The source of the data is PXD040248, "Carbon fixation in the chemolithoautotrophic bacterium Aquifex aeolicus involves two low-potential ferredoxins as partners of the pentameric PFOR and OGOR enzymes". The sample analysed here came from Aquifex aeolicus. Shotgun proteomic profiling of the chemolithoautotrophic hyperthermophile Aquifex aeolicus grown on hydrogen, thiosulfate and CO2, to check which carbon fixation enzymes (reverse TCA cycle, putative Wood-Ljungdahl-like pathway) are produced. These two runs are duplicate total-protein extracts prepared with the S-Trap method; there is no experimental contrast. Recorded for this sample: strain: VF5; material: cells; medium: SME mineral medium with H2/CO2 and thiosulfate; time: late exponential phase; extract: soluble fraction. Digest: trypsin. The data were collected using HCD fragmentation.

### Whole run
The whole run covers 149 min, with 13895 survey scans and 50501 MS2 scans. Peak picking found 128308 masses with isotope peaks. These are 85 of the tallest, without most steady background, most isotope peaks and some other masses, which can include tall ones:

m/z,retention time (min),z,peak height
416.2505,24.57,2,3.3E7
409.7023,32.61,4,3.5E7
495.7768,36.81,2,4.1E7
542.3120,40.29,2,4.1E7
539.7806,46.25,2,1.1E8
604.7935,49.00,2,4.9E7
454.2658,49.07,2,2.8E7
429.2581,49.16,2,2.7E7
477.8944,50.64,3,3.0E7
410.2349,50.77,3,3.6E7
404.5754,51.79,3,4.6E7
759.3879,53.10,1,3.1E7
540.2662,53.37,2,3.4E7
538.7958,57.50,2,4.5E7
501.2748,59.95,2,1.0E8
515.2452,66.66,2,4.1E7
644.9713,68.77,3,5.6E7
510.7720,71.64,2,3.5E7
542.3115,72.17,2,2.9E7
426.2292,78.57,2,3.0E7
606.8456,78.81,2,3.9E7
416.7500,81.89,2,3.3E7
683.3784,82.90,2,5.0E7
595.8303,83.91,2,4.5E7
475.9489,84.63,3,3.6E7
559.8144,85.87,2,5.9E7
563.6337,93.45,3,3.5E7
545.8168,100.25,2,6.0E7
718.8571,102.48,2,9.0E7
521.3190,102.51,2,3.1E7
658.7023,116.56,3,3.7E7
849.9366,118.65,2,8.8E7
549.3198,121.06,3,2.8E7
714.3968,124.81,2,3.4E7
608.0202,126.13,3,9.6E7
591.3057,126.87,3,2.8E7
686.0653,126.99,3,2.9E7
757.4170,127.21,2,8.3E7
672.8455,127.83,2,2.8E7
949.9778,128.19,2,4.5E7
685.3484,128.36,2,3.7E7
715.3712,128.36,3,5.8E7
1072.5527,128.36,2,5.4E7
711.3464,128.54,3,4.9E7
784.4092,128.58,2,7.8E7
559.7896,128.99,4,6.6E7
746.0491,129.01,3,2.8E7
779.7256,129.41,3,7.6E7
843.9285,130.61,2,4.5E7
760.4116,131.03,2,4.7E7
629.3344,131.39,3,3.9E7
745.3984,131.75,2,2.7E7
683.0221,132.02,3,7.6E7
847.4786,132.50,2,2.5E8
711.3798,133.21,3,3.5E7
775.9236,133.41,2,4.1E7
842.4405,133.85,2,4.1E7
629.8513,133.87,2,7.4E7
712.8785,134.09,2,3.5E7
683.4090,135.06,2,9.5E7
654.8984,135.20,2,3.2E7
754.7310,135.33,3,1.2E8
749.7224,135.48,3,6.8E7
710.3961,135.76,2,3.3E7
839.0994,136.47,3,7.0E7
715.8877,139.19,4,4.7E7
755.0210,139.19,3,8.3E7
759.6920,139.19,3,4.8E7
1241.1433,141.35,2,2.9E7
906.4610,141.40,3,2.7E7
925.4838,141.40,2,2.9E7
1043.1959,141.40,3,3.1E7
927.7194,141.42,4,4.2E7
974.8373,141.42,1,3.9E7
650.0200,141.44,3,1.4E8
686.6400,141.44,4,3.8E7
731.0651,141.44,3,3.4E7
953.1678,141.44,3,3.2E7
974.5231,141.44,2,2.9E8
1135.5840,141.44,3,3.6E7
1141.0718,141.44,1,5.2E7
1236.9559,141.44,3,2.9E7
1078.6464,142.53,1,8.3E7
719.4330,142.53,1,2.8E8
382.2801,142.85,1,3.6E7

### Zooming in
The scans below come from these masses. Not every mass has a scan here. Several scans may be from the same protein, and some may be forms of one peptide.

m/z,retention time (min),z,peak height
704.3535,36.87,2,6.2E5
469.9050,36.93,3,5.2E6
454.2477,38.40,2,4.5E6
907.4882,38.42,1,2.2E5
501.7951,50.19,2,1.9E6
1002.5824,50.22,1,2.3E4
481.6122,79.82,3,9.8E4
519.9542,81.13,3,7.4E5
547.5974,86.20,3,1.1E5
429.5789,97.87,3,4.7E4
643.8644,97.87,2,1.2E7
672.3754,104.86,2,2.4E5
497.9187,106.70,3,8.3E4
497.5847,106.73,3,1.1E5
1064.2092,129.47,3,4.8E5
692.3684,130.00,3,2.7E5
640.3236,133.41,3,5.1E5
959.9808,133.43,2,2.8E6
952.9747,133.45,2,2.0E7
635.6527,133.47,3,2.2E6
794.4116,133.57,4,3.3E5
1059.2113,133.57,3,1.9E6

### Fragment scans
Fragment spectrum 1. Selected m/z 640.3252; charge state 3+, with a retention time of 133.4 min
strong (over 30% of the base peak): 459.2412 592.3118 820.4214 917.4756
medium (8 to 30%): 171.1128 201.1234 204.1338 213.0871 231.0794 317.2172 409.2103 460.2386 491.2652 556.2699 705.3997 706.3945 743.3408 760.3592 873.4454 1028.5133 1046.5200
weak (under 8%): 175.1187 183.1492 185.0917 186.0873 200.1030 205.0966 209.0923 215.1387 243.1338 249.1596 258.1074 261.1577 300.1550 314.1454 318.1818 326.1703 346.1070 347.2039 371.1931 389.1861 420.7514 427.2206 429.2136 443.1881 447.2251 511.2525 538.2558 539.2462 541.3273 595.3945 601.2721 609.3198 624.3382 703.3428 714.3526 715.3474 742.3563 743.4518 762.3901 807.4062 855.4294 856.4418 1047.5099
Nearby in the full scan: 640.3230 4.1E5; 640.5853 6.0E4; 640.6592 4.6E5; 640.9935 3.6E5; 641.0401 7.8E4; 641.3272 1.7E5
Peptide: GGAQELFGIEPDITC[Propionamide]LGK, fairly high, 90%
Source protein: Glutamate-1-semialdehyde 2,1-aminomutase (hemL, O66998)
Explained peaks:
- 171.11: int. GI
- 185.09: int. PD-CO
- 186.09: b_3
- 200.10: int. AQ
- 204.13: y_2
- 205.10: int. FG
- 213.09: int. PD
- 215.14: int. IT
- 243.13: int. EL
- 258.11: int. QE
- 261.16: int. LF
- 300.16: int. GIE
- 314.15: b_4
- 317.22: y_3
- 318.18: int. LFG
- 326.17: int. PDI
- 371.19: int. QEL
- 389.19: int. ITC[Propionamide]
- 427.22: int. PDIT
- 443.19: b_5
- 447.23: int. ELFG
- 459.24: y_8(2+)
- 491.27: y_4
- 538.26: b_6-H2O
- 539.25: b_6-NH3
- 556.27: b_6
- 592.31: y_5
- 703.34: b_7
- 705.40: y_6
- 714.35: int. PDITC[Propionamide]L
- 742.36: b_8-H2O
- 743.34: b_8-NH3
- 760.36: b_8
- 820.42: y_7
- 855.43: b_9-H2O
- 873.45: b_9
- 917.48: y_8
- 1028.51: y_9-H2O
- 1046.52: y_9

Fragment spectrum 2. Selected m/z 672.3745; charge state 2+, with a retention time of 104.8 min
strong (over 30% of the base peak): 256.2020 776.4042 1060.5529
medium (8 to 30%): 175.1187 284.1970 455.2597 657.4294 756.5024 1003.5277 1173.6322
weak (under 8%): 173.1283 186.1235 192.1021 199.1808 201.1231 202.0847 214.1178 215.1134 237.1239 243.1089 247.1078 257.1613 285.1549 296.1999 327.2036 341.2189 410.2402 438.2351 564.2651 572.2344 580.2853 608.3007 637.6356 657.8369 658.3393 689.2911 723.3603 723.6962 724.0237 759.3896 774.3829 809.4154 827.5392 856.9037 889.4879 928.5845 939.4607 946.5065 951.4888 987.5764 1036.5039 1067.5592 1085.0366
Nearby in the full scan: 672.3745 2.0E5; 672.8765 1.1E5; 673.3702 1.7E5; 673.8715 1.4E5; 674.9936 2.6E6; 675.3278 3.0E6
Peptide: [Carbamidomethyl]-ILGGGLPVGAYGGR, fairly high, 85%
Source protein: Glutamate-1-semialdehyde 2,1-aminomutase (hemL, O66998)
Explained peaks:
- 175.12: y_1
- 215.11: y_2-NH3
- 256.20: a_2
- 284.20: b_2
- 285.15: int. LGGG
- 341.22: b_3
- 455.26: b_5
- 580.29: y_6
- 776.40: y_8
- 889.49: y_9
- 946.51: y_10
- 1003.53: y_11
- 1060.55: y_12
- 1173.63: y_13

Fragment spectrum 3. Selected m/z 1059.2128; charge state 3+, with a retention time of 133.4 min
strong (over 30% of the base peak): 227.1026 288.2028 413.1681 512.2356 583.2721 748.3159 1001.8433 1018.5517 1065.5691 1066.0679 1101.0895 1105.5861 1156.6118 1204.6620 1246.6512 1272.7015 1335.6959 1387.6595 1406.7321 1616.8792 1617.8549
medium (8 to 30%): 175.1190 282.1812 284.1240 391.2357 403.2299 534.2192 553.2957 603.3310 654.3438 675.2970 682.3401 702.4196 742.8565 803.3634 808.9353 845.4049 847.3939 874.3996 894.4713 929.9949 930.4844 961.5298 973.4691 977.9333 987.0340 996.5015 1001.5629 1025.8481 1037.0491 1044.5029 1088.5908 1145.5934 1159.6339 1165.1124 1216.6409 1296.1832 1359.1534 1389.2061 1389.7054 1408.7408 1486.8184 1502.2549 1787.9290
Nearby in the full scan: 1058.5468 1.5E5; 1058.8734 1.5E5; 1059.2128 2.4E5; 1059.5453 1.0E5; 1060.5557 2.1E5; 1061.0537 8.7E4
Peptide: VAPEGEVYQAGTLAGNPLAMVSGSETLKDLR via the M+2 peak, high, 99%
Source protein: Glutamate-1-semialdehyde 2,1-aminomutase (hemL, O66998)
Explained peaks:
- 175.12: y_1
- 227.10: int. PE
- 282.18: int. PLA
- 284.12: int. PEG
- 288.20: y_2
- 403.23: y_3
- 413.17: int. PEGE
- 512.24: int. PEGEV
- 553.30: y_10(2+)
- 583.27: b_6
- 654.34: a_7
- 675.30: int. PEGEVY
- 682.34: b_7
- 808.94: y_15(2+)
- 845.40: b_8
- 894.47: y_17(2+)
- 929.99: y_18(2+)
- 961.53: y_8
- 973.47: b_9
- 1001.84: y_29(3+)
- 1018.55: y_9
- 1037.05: y_20(2+)
- 1044.50: b_10
- 1065.57: y_21(2+)
- 1066.07: y_21(2+) iso1
- 1101.09: y_22(2+)
- 1105.59: y_10
- 1156.61: y_23-NH3(2+)
- 1165.11: y_23(2+)
- 1204.66: y_11
- 1246.65: y_24(2+)
- 1296.18: y_25(2+)
- 1335.70: y_12
- 1389.21: y_27(2+)
- 1389.71: y_13-NH3
- 1406.73: y_13
- 1502.25: y_29(2+)
- 1616.88: y_15
- 1787.93: y_17

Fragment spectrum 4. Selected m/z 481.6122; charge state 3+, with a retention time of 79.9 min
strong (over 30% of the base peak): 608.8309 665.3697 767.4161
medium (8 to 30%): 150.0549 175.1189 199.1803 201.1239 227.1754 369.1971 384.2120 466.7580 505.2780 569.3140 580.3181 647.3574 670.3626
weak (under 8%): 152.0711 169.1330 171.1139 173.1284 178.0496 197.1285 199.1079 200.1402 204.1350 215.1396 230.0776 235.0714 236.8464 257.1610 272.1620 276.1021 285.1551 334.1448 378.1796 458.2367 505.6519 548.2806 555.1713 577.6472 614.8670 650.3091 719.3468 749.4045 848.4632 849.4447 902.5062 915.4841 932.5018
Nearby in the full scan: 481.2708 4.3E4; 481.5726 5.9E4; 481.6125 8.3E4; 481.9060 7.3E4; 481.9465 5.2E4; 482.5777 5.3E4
Peptide: ILGGGLPVGAYGGRR, fairly high, 90%
Source protein: Glutamate-1-semialdehyde 2,1-aminomutase (hemL, O66998)
Explained peaks:
- 169.13: int. PV-CO
- 171.11: int. LG
- 175.12: y_1
- 197.13: int. PV
- 199.18: a_2
- 227.18: b_2
- 285.16: int. LGGG
- 458.24: y_9-NH3(2+)
- 466.76: y_9(2+)
- 580.32: y_12(2+)
- 608.83: y_13(2+)
- 665.37: y_14(2+)
- 719.35: y_7-NH3
- 915.48: y_9-NH3
- 932.50: y_9

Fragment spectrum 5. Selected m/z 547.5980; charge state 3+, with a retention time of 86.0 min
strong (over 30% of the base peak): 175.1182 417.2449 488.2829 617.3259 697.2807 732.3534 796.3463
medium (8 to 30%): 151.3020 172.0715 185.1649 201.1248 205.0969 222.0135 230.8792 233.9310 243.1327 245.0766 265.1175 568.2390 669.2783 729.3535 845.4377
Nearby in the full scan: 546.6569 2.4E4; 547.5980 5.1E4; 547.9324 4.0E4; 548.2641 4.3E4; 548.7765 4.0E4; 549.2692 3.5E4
Peptide: TAHEEEVIDEALER, high, 99%
Source protein: Glutamate-1-semialdehyde 2,1-aminomutase (hemL, O66998)
Explained peaks:
- 175.12: y_1
- 243.13: int. LE
- 245.08: int. DE
- 417.24: y_3
- 488.28: y_4
- 568.24: b_5
- 617.33: y_5
- 697.28: b_6
- 732.35: y_6
- 796.35: b_7
- 845.44: y_7

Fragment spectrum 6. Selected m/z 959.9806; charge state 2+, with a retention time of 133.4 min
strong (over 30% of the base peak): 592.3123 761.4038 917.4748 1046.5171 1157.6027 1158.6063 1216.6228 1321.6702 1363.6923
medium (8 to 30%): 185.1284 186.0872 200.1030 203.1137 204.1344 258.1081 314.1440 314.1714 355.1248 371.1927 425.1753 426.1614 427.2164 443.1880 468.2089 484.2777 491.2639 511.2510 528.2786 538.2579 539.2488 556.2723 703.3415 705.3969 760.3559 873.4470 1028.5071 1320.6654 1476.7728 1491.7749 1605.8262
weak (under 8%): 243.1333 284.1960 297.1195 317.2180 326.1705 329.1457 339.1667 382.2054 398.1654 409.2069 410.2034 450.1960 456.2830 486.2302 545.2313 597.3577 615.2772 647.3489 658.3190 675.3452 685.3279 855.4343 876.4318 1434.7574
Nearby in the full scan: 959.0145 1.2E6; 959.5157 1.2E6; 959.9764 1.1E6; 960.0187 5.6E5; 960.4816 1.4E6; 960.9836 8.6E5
Same neutral mass as scan 1, at another charge and at about the same time. The peaks in common include that scan's b_9, y_2, y_3, y_4, y_5, y_6, y_8 and y_9.
Peptide: GGAQELFGIEPDITC[Propionamide]LGK, fairly high, 90%
Source protein: Glutamate-1-semialdehyde 2,1-aminomutase (hemL, O66998)
Explained peaks:
- 186.09: b_3
- 200.10: int. AQ
- 204.13: y_2
- 243.13: int. EL
- 258.11: int. QE
- 297.12: b_4-NH3
- 314.14: b_4
- 317.22: y_3
- 326.17: int. PDI
- 329.15: int. AQE
- 371.19: int. QEL
- 425.18: b_5-H2O
- 426.16: b_5-NH3
- 427.22: int. PDIT
- 443.19: b_5
- 491.26: y_4
- 528.28: a_6
- 538.26: b_6-H2O
- 539.25: b_6-NH3
- 556.27: b_6
- 592.31: y_5
- 675.35: a_7
- 685.33: b_7-H2O
- 703.34: b_7
- 705.40: y_6
- 760.36: b_8
- 855.43: b_9-H2O
- 873.45: b_9
- 917.47: y_8
- 1028.51: y_9-H2O
- 1046.52: y_9
- 1216.62: y_11
- 1363.69: y_12
- 1476.77: y_13
- 1605.83: y_14

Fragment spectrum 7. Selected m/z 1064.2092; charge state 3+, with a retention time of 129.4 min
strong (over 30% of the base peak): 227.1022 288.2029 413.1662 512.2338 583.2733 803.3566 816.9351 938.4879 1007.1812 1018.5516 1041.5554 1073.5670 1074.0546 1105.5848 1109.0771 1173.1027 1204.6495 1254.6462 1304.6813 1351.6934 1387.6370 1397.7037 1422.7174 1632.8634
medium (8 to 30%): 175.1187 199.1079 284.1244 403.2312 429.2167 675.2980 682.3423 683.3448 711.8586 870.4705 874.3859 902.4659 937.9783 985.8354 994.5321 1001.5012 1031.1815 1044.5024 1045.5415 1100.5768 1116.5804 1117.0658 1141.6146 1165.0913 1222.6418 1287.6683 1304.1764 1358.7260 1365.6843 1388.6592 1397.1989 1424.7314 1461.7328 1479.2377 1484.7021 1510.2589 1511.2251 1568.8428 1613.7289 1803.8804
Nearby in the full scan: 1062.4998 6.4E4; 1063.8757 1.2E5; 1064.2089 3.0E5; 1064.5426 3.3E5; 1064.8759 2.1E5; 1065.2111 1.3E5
Peptide: VAPEGEVYQAGTLAGNPLAM[Oxidation]VSGSETLKDLR via the M+1 peak, high, 99%
Source protein: Glutamate-1-semialdehyde 2,1-aminomutase (hemL, O66998)
Explained peaks:
- 175.12: y_1
- 199.11: int. PE-CO
- 227.10: int. PE
- 284.12: int. PEG
- 288.20: y_2
- 403.23: y_3
- 413.17: int. PEGE
- 429.22: int. PLAM[Oxidation]
- 512.23: int. PEGEV
- 583.27: b_6
- 675.30: int. PEGEVY
- 682.34: b_7
- 683.34: b_7 iso1
- 711.86: y_13(2+)
- 816.94: y_15(2+)
- 870.47: y_17-CH4SO(2+)
- 902.47: y_17(2+)
- 937.98: y_18(2+)
- 938.49: y_18(2+) iso1
- 994.53: y_19(2+)
- 1018.55: y_9
- 1044.50: b_10
- 1073.57: y_21(2+)
- 1100.58: y_22-NH3(2+)
- 1105.58: y_10
- 1109.08: y_22(2+)
- 1173.10: y_23(2+)
- 1204.65: y_11
- 1222.64: y_24-CH4SO(2+)
- 1254.65: y_24(2+)
- 1304.18: y_25(2+)
- 1304.68: y_25(2+) iso1
- 1351.69: y_12
- 1358.73: y_13-CH4SO
- 1397.20: y_27(2+)
- 1397.70: y_27(2+) iso1
- 1422.72: y_13
- 1461.73: y_28(2+)
- 1510.26: y_29(2+)
- 1632.86: y_15

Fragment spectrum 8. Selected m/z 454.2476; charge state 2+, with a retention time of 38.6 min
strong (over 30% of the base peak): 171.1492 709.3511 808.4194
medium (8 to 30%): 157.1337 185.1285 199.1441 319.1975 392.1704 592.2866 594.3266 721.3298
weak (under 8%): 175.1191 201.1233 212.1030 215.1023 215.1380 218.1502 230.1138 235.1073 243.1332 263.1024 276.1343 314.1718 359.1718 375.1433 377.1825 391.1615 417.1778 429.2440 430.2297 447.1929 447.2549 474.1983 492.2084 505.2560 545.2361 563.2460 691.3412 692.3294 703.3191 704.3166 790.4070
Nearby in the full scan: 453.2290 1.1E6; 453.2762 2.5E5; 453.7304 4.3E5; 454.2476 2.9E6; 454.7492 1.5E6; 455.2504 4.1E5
Peptide: VVDFQTAK, high, 99%
Source protein: Glutamate-1-semialdehyde 2,1-aminomutase (hemL, O66998)
Explained peaks:
- 171.15: a_2
- 199.14: b_2
- 201.12: y_2-NH3
- 212.10: int. QT-H2O
- 215.10: int. VD
- 218.15: y_2
- 230.11: int. QT
- 235.11: int. DF-CO
- 263.10: int. DF
- 276.13: int. FQ
- 314.17: b_3
- 319.20: y_3
- 359.17: int. FQT-H2O
- 377.18: int. FQT
- 391.16: int. DFQ
- 429.24: y_4-H2O
- 430.23: y_4-NH3
- 447.25: y_4
- 492.21: int. DFQT
- 594.33: y_5
- 691.34: y_6-H2O
- 692.33: y_6-NH3
- 709.35: y_6
- 790.41: y_7-H2O
- 808.42: y_7

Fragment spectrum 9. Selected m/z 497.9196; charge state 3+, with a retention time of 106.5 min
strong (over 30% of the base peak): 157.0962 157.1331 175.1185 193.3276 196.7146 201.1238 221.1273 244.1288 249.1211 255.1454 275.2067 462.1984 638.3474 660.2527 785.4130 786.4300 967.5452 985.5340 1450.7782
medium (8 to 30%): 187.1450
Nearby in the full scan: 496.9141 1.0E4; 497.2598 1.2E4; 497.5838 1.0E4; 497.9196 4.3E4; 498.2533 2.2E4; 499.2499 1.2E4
Peptide: VGSMMTVFFTDKK via the M+1 peak, high, 99%
Source protein: Glutamate-1-semialdehyde 2,1-aminomutase (hemL, O66998)
Explained peaks:
- 157.10: b_2
- 244.13: b_3
- 275.21: y_2
- 638.35: y_5
- 785.41: y_6
- 985.53: y_8

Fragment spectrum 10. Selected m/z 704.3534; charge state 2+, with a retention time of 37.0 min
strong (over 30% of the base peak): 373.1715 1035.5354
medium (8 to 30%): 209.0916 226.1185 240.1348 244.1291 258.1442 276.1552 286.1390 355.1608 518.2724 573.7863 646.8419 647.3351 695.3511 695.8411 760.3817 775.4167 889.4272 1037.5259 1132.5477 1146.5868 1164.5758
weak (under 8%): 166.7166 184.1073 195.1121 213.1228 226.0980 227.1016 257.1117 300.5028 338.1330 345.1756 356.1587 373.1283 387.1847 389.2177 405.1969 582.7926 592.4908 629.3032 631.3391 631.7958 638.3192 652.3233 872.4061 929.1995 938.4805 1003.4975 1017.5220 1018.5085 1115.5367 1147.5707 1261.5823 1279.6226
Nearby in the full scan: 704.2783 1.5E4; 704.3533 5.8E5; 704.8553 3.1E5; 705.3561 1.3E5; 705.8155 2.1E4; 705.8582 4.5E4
Peptide: DKEPYKELEEK, high, 99%
Source protein: Glutamate-1-semialdehyde 2,1-aminomutase (hemL, O66998)
Explained peaks:
- 226.12: b_2-H2O
- 227.10: b_2-NH3
- 244.13: b_2
- 258.14: y_2-H2O
- 276.16: y_2
- 345.18: a_3
- 355.16: b_3-H2O
- 373.17: b_3
- 387.18: y_3-H2O
- 389.22: int. PYK
- 405.20: y_3
- 573.79: y_9-H2O(2+)
- 582.79: y_9(2+)
- 631.34: int. PYKEL
- 638.32: y_10-NH3(2+)
- 646.84: y_10(2+)
- 695.35: precursor-H2O(2+)
- 695.84: precursor-NH3(2+)
- 760.38: int. PYKELE
- 775.42: y_6
- 872.41: b_7-H2O
- 938.48: y_7
- 1003.50: b_8
- 1017.52: y_8-H2O
- 1018.51: y_8-NH3
- 1035.54: y_8
- 1115.54: b_9-NH3
- 1132.55: b_9
- 1164.58: y_9
- 1261.58: b_10

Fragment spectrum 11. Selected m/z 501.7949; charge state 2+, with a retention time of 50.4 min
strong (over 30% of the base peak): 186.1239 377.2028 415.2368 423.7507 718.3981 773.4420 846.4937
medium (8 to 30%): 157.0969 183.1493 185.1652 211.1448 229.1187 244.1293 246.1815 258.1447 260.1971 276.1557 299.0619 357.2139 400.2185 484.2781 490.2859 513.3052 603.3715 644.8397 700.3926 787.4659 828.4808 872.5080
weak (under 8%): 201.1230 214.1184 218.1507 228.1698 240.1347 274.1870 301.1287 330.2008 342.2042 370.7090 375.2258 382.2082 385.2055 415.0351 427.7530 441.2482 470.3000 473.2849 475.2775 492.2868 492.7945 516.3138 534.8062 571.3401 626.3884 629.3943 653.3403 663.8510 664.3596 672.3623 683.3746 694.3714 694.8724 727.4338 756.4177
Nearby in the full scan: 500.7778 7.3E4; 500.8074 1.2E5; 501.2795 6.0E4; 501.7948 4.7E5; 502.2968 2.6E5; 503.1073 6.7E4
Peptide: GVKDILTEK, high, 99%
Source protein: Glutamate-1-semialdehyde 2,1-aminomutase (hemL, O66998)
Explained peaks:
- 157.10: b_2
- 201.12: int. DI-CO
- 228.17: int. VK
- 229.12: int. DI
- 244.13: int. KD
- 258.14: y_2-H2O
- 276.16: y_2
- 342.20: int. DIL
- 357.21: int. KDI
- 377.20: y_3
- 382.21: b_4-H2O
- 400.22: b_4
- 415.24: y_7-NH3(2+)
- 423.75: y_7(2+)
- 470.30: int. KDIL
- 473.28: y_8(2+)
- 490.29: y_4
- 492.79: precursor-H2O(2+)
- 513.31: b_5
- 603.37: y_5
- 626.39: b_6
- 700.39: y_6-H2O
- 718.40: y_6
- 727.43: b_7
- 828.48: y_7-H2O
- 846.49: y_7

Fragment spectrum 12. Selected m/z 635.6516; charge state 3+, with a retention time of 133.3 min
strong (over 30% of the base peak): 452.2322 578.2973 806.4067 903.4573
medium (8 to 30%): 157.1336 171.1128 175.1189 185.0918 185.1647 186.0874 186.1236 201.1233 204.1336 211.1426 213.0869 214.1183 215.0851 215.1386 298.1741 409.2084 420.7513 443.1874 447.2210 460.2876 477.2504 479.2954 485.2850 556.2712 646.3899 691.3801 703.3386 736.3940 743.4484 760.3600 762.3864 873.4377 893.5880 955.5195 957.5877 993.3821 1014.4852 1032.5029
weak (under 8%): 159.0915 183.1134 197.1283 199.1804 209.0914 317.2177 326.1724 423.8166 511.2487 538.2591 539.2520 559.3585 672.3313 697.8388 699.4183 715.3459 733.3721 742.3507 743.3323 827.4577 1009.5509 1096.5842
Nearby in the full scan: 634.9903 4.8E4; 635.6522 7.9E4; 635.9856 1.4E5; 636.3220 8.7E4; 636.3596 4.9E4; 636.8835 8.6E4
Against scan 6, this peptide measures about 14.01 Da lighter. The peaks in common include that scan's b_3, b_5, b_6, b_7, b_8, b_9, y_2 and y_3. Shifted by that mass: scan 6's y_4 to 477.25, y_5 to 578.30, y_6 to 691.38, y_8 to 903.46, y_9 to 1032.50.
Peptide: GGAQELFGIEPDITC[Carbamidomethyl]LGK, high, 99%
Source protein: Glutamate-1-semialdehyde 2,1-aminomutase (hemL, O66998)
Explained peaks:
- 171.11: int. GI
- 185.09: int. PD-CO
- 186.09: b_3
- 186.12: y_2-H2O
- 197.13: int. IT-H2O
- 204.13: y_2
- 213.09: int. PD
- 215.14: int. IT
- 317.22: y_3
- 326.17: int. PDI
- 443.19: b_5
- 447.22: int. ELFG
- 452.23: y_8(2+)
- 477.25: y_4
- 538.26: b_6-H2O
- 556.27: b_6
- 578.30: y_5
- 691.38: y_6
- 703.34: b_7
- 742.35: b_8-H2O
- 743.33: b_8-NH3
- 760.36: b_8
- 806.41: y_7
- 873.44: b_9
- 903.46: y_8
- 1014.49: y_9-H2O
- 1032.50: y_9

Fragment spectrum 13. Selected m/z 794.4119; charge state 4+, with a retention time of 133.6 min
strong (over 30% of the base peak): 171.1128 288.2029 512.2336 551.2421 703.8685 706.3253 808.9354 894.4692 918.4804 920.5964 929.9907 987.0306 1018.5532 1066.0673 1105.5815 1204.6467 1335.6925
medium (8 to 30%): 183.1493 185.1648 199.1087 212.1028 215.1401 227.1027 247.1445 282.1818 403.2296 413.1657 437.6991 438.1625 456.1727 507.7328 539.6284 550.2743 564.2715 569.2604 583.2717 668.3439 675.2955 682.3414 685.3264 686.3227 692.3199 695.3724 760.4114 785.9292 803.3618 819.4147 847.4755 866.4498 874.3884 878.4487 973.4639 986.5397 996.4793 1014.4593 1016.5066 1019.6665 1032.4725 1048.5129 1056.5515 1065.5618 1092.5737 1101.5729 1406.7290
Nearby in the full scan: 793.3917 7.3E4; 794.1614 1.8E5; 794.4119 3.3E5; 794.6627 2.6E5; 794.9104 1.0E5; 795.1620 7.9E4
Peptide: VAPEGEVYQAGTLAGNPLAMVSGSETLKDLR via the M+1 peak, high, 99%
Source protein: Glutamate-1-semialdehyde 2,1-aminomutase (hemL, O66998)
Explained peaks:
- 171.11: b_2
- 199.11: int. PE-CO
- 212.10: int. NP
- 215.14: int. TL
- 227.10: int. PE
- 282.18: int. PLA
- 288.20: y_2
- 403.23: y_3
- 413.17: int. PEGE
- 512.23: int. PEGEV
- 539.63: y_15(3+)
- 583.27: b_6
- 668.34: y_12(2+)
- 675.30: int. PEGEVY
- 682.34: b_7
- 703.87: y_13(2+)
- 760.41: y_14(2+)
- 808.94: y_15(2+)
- 894.47: y_17(2+)
- 929.99: y_18(2+)
- 973.46: b_9
- 1018.55: y_9
- 1056.55: y_21-H2O(2+)
- 1065.56: y_21(2+)
- 1066.07: y_21(2+) iso1
- 1092.57: y_22-NH3(2+)
- 1105.58: y_10
- 1204.65: y_11
- 1335.69: y_12
- 1406.73: y_13

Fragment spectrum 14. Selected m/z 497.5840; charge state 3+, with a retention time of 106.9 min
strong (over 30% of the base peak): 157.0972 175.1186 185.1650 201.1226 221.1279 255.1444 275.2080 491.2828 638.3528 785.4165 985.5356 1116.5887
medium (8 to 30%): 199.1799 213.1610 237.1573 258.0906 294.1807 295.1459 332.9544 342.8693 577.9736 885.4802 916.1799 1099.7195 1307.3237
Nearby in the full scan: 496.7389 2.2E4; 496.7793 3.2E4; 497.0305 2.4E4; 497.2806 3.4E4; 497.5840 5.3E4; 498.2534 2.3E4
Peptide: VGSMMTVFFTDKK, high, 99%
Source protein: Glutamate-1-semialdehyde 2,1-aminomutase (hemL, O66998)
Explained peaks:
- 157.10: b_2
- 201.12: int. TV
- 275.21: y_2
- 295.15: int. FF
- 491.28: y_4
- 638.35: y_5
- 785.42: y_6
- 985.54: y_8

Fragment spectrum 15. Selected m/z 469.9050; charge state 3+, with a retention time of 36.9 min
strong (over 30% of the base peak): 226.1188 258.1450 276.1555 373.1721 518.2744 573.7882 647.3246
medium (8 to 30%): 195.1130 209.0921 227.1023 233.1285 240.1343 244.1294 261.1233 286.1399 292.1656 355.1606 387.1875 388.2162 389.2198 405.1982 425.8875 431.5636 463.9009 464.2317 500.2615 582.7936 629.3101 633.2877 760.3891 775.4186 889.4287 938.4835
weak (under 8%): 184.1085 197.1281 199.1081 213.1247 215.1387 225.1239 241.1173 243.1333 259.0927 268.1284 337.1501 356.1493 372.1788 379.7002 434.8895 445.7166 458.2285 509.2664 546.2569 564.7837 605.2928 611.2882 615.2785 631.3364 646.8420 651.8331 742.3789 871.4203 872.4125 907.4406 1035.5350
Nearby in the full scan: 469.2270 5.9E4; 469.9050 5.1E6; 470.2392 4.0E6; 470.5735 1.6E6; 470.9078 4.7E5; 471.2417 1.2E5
The same neutral mass as scan 10, in a different charge state and at about the same time. The peaks in common include scan 10's b_3, y_2, y_3, y_6, y_7, y_8, y_9(2+) and y_10(2+).
Peptide: DKEPYKELEEK, high, 99%
Source protein: Glutamate-1-semialdehyde 2,1-aminomutase (hemL, O66998)
Explained peaks:
- 215.14: int. EL-CO
- 225.12: int. EL-H2O
- 226.12: b_2-H2O
- 227.10: b_2-NH3
- 233.13: int. PY-CO
- 243.13: int. EL
- 244.13: b_2
- 258.15: y_2-H2O
- 259.09: int. EE
- 261.12: int. PY
- 276.16: y_2
- 292.17: int. YK
- 355.16: b_3-H2O
- 356.15: b_3-NH3
- 372.18: int. ELE
- 373.17: b_3
- 379.70: y_6-NH3(2+)
- 387.19: y_3-H2O
- 388.22: y_6(2+)
- 389.22: int. PYK
- 405.20: y_3
- 431.56: y_10(3+)
- 445.72: b_7(2+)
- 463.90: precursor-H2O(3+)
- 464.23: precursor-NH3(3+)
- 509.27: y_8-H2O(2+)
- 573.79: y_9-H2O(2+)
- 582.79: y_9(2+)
- 605.29: a_5
- 615.28: b_5-H2O
- 629.31: y_5-H2O
- 633.29: b_5
- 646.84: y_10(2+)
- 647.32: y_5
- 760.39: int. PYKELE
- 775.42: y_6
- 872.41: b_7-H2O
- 938.48: y_7
- 1035.54: y_8

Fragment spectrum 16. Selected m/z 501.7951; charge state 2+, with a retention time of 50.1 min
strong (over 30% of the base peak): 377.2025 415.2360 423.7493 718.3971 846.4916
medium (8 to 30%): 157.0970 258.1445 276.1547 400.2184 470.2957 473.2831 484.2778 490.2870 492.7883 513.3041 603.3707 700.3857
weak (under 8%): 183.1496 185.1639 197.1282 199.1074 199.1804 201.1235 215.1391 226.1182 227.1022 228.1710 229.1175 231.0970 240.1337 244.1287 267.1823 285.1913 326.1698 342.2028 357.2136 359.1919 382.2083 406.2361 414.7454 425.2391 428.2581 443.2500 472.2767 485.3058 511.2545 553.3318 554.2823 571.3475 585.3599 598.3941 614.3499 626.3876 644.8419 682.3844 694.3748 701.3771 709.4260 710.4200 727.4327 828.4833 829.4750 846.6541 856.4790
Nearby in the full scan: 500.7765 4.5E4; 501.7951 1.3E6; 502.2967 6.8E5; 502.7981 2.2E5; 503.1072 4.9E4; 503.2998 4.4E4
The same precursor as scan 11 and at about the same time. The peaks in common include scan 11's y_2, y_3, y_4, y_5, y_6, y_7, y_7(2+) and y_8(2+).
Peptide: GVKDILTEK, high, 99%
Source protein: Glutamate-1-semialdehyde 2,1-aminomutase (hemL, O66998)
Explained peaks:
- 157.10: b_2
- 197.13: int. LT-H2O
- 201.12: int. DI-CO
- 215.14: int. LT
- 228.17: int. VK
- 229.12: int. DI
- 231.10: int. TE
- 244.13: int. KD
- 258.14: y_2-H2O
- 267.18: b_3-H2O
- 276.15: y_2
- 285.19: b_3
- 342.20: int. DIL
- 357.21: int. KDI
- 359.19: y_3-H2O
- 377.20: y_3
- 382.21: b_4-H2O
- 400.22: b_4
- 414.75: y_7-H2O(2+)
- 415.24: y_7-NH3(2+)
- 423.75: y_7(2+)
- 443.25: int. DILT
- 470.30: int. KDIL
- 472.28: y_4-H2O
- 473.28: y_8(2+)
- 485.31: a_5
- 490.29: y_4
- 492.79: precursor-H2O(2+)
- 513.30: b_5
- 585.36: y_5-H2O
- 598.39: a_6
- 603.37: y_5
- 626.39: b_6
- 700.39: y_6-H2O
- 701.38: y_6-NH3
- 709.43: b_7-H2O
- 718.40: y_6
- 727.43: b_7
- 828.48: y_7-H2O
- 846.49: y_7
- 856.48: b_8

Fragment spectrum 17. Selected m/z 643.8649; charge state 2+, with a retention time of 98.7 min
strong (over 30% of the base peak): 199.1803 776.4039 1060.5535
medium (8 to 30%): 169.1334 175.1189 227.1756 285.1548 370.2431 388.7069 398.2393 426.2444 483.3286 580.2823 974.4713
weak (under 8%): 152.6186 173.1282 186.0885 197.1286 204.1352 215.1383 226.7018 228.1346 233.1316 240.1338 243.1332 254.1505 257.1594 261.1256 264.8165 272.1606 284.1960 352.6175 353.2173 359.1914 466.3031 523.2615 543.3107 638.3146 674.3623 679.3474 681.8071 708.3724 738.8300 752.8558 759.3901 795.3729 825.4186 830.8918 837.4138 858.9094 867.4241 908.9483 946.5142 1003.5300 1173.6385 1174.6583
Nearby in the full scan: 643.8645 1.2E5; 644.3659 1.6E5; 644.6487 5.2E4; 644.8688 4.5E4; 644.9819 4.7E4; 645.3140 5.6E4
Relative to scan 2, this peptide measures about 57.02 Da lighter. Shared peaks include scan 2's y_1, y_6, y_8, y_10, y_11, y_12 and y_13. Moved by the same mass: scan 2's b_2 to 227.18, b_3 to 284.20, b_5 to 398.24.
Peptide: ILGGGLPVGAYGGR, high, 99%
Source protein: Glutamate-1-semialdehyde 2,1-aminomutase (hemL, O66998)
Explained peaks:
- 169.13: int. PV-CO
- 175.12: y_1
- 197.13: int. PV
- 199.18: a_2
- 227.18: b_2
- 228.13: int. LGG
- 254.15: int. PVG
- 284.20: b_3
- 285.15: int. LGGG
- 370.24: a_5
- 388.71: y_8(2+)
- 398.24: b_5
- 523.26: y_5
- 580.28: y_6
- 679.35: y_7
- 776.40: y_8
- 946.51: y_10
- 1003.53: y_11
- 1060.55: y_12
- 1173.64: y_13

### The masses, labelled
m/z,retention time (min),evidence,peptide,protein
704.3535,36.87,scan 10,DKEPYKELEEK,hemL
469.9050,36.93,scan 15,DKEPYKELEEK,hemL
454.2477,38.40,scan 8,VVDFQTAK,hemL
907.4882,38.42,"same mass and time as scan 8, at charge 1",VVDFQTAK,hemL
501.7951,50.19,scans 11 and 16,GVKDILTEK,hemL
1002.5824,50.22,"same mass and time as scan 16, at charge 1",GVKDILTEK,hemL
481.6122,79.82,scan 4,ILGGGLPVGAYGGRR,hemL
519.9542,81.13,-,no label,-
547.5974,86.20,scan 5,TAHEEEVIDEALER,hemL
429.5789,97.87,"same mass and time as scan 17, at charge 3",ILGGGLPVGAYGGR,hemL
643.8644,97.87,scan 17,ILGGGLPVGAYGGR,hemL
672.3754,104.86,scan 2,[Carbamidomethyl]-ILGGGLPVGAYGGR,hemL
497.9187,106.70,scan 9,VGSMMTVFFTDKK via the M+1 peak,hemL
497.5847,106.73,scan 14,VGSMMTVFFTDKK,hemL
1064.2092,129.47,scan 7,VAPEGEVYQAGTLAGNPLAM[Oxidation]VSGSETLKDLR via the M+1 peak,hemL
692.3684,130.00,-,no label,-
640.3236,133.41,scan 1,GGAQELFGIEPDITC[Propionamide]LGK,hemL
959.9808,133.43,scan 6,GGAQELFGIEPDITC[Propionamide]LGK,hemL
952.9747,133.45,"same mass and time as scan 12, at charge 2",GGAQELFGIEPDITC[Carbamidomethyl]LGK,hemL
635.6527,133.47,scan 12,GGAQELFGIEPDITC[Carbamidomethyl]LGK,hemL
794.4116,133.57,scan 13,VAPEGEVYQAGTLAGNPLAMVSGSETLKDLR via the M+1 peak,hemL
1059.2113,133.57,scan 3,VAPEGEVYQAGTLAGNPLAMVSGSETLKDLR via the M+2 peak,hemL

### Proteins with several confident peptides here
- Scans 1, 2, 3, 4, 5, 6, 7, 8, 9, 10, 11, 12, 13, 14, 15, 16 and 17: 9 peptides of Glutamate-1-semialdehyde 2,1-aminomutase (hemL, O66998). These scans cover residues 247-279, 285-326, 333-341, 350-370 and 403-416 of its 424 residues.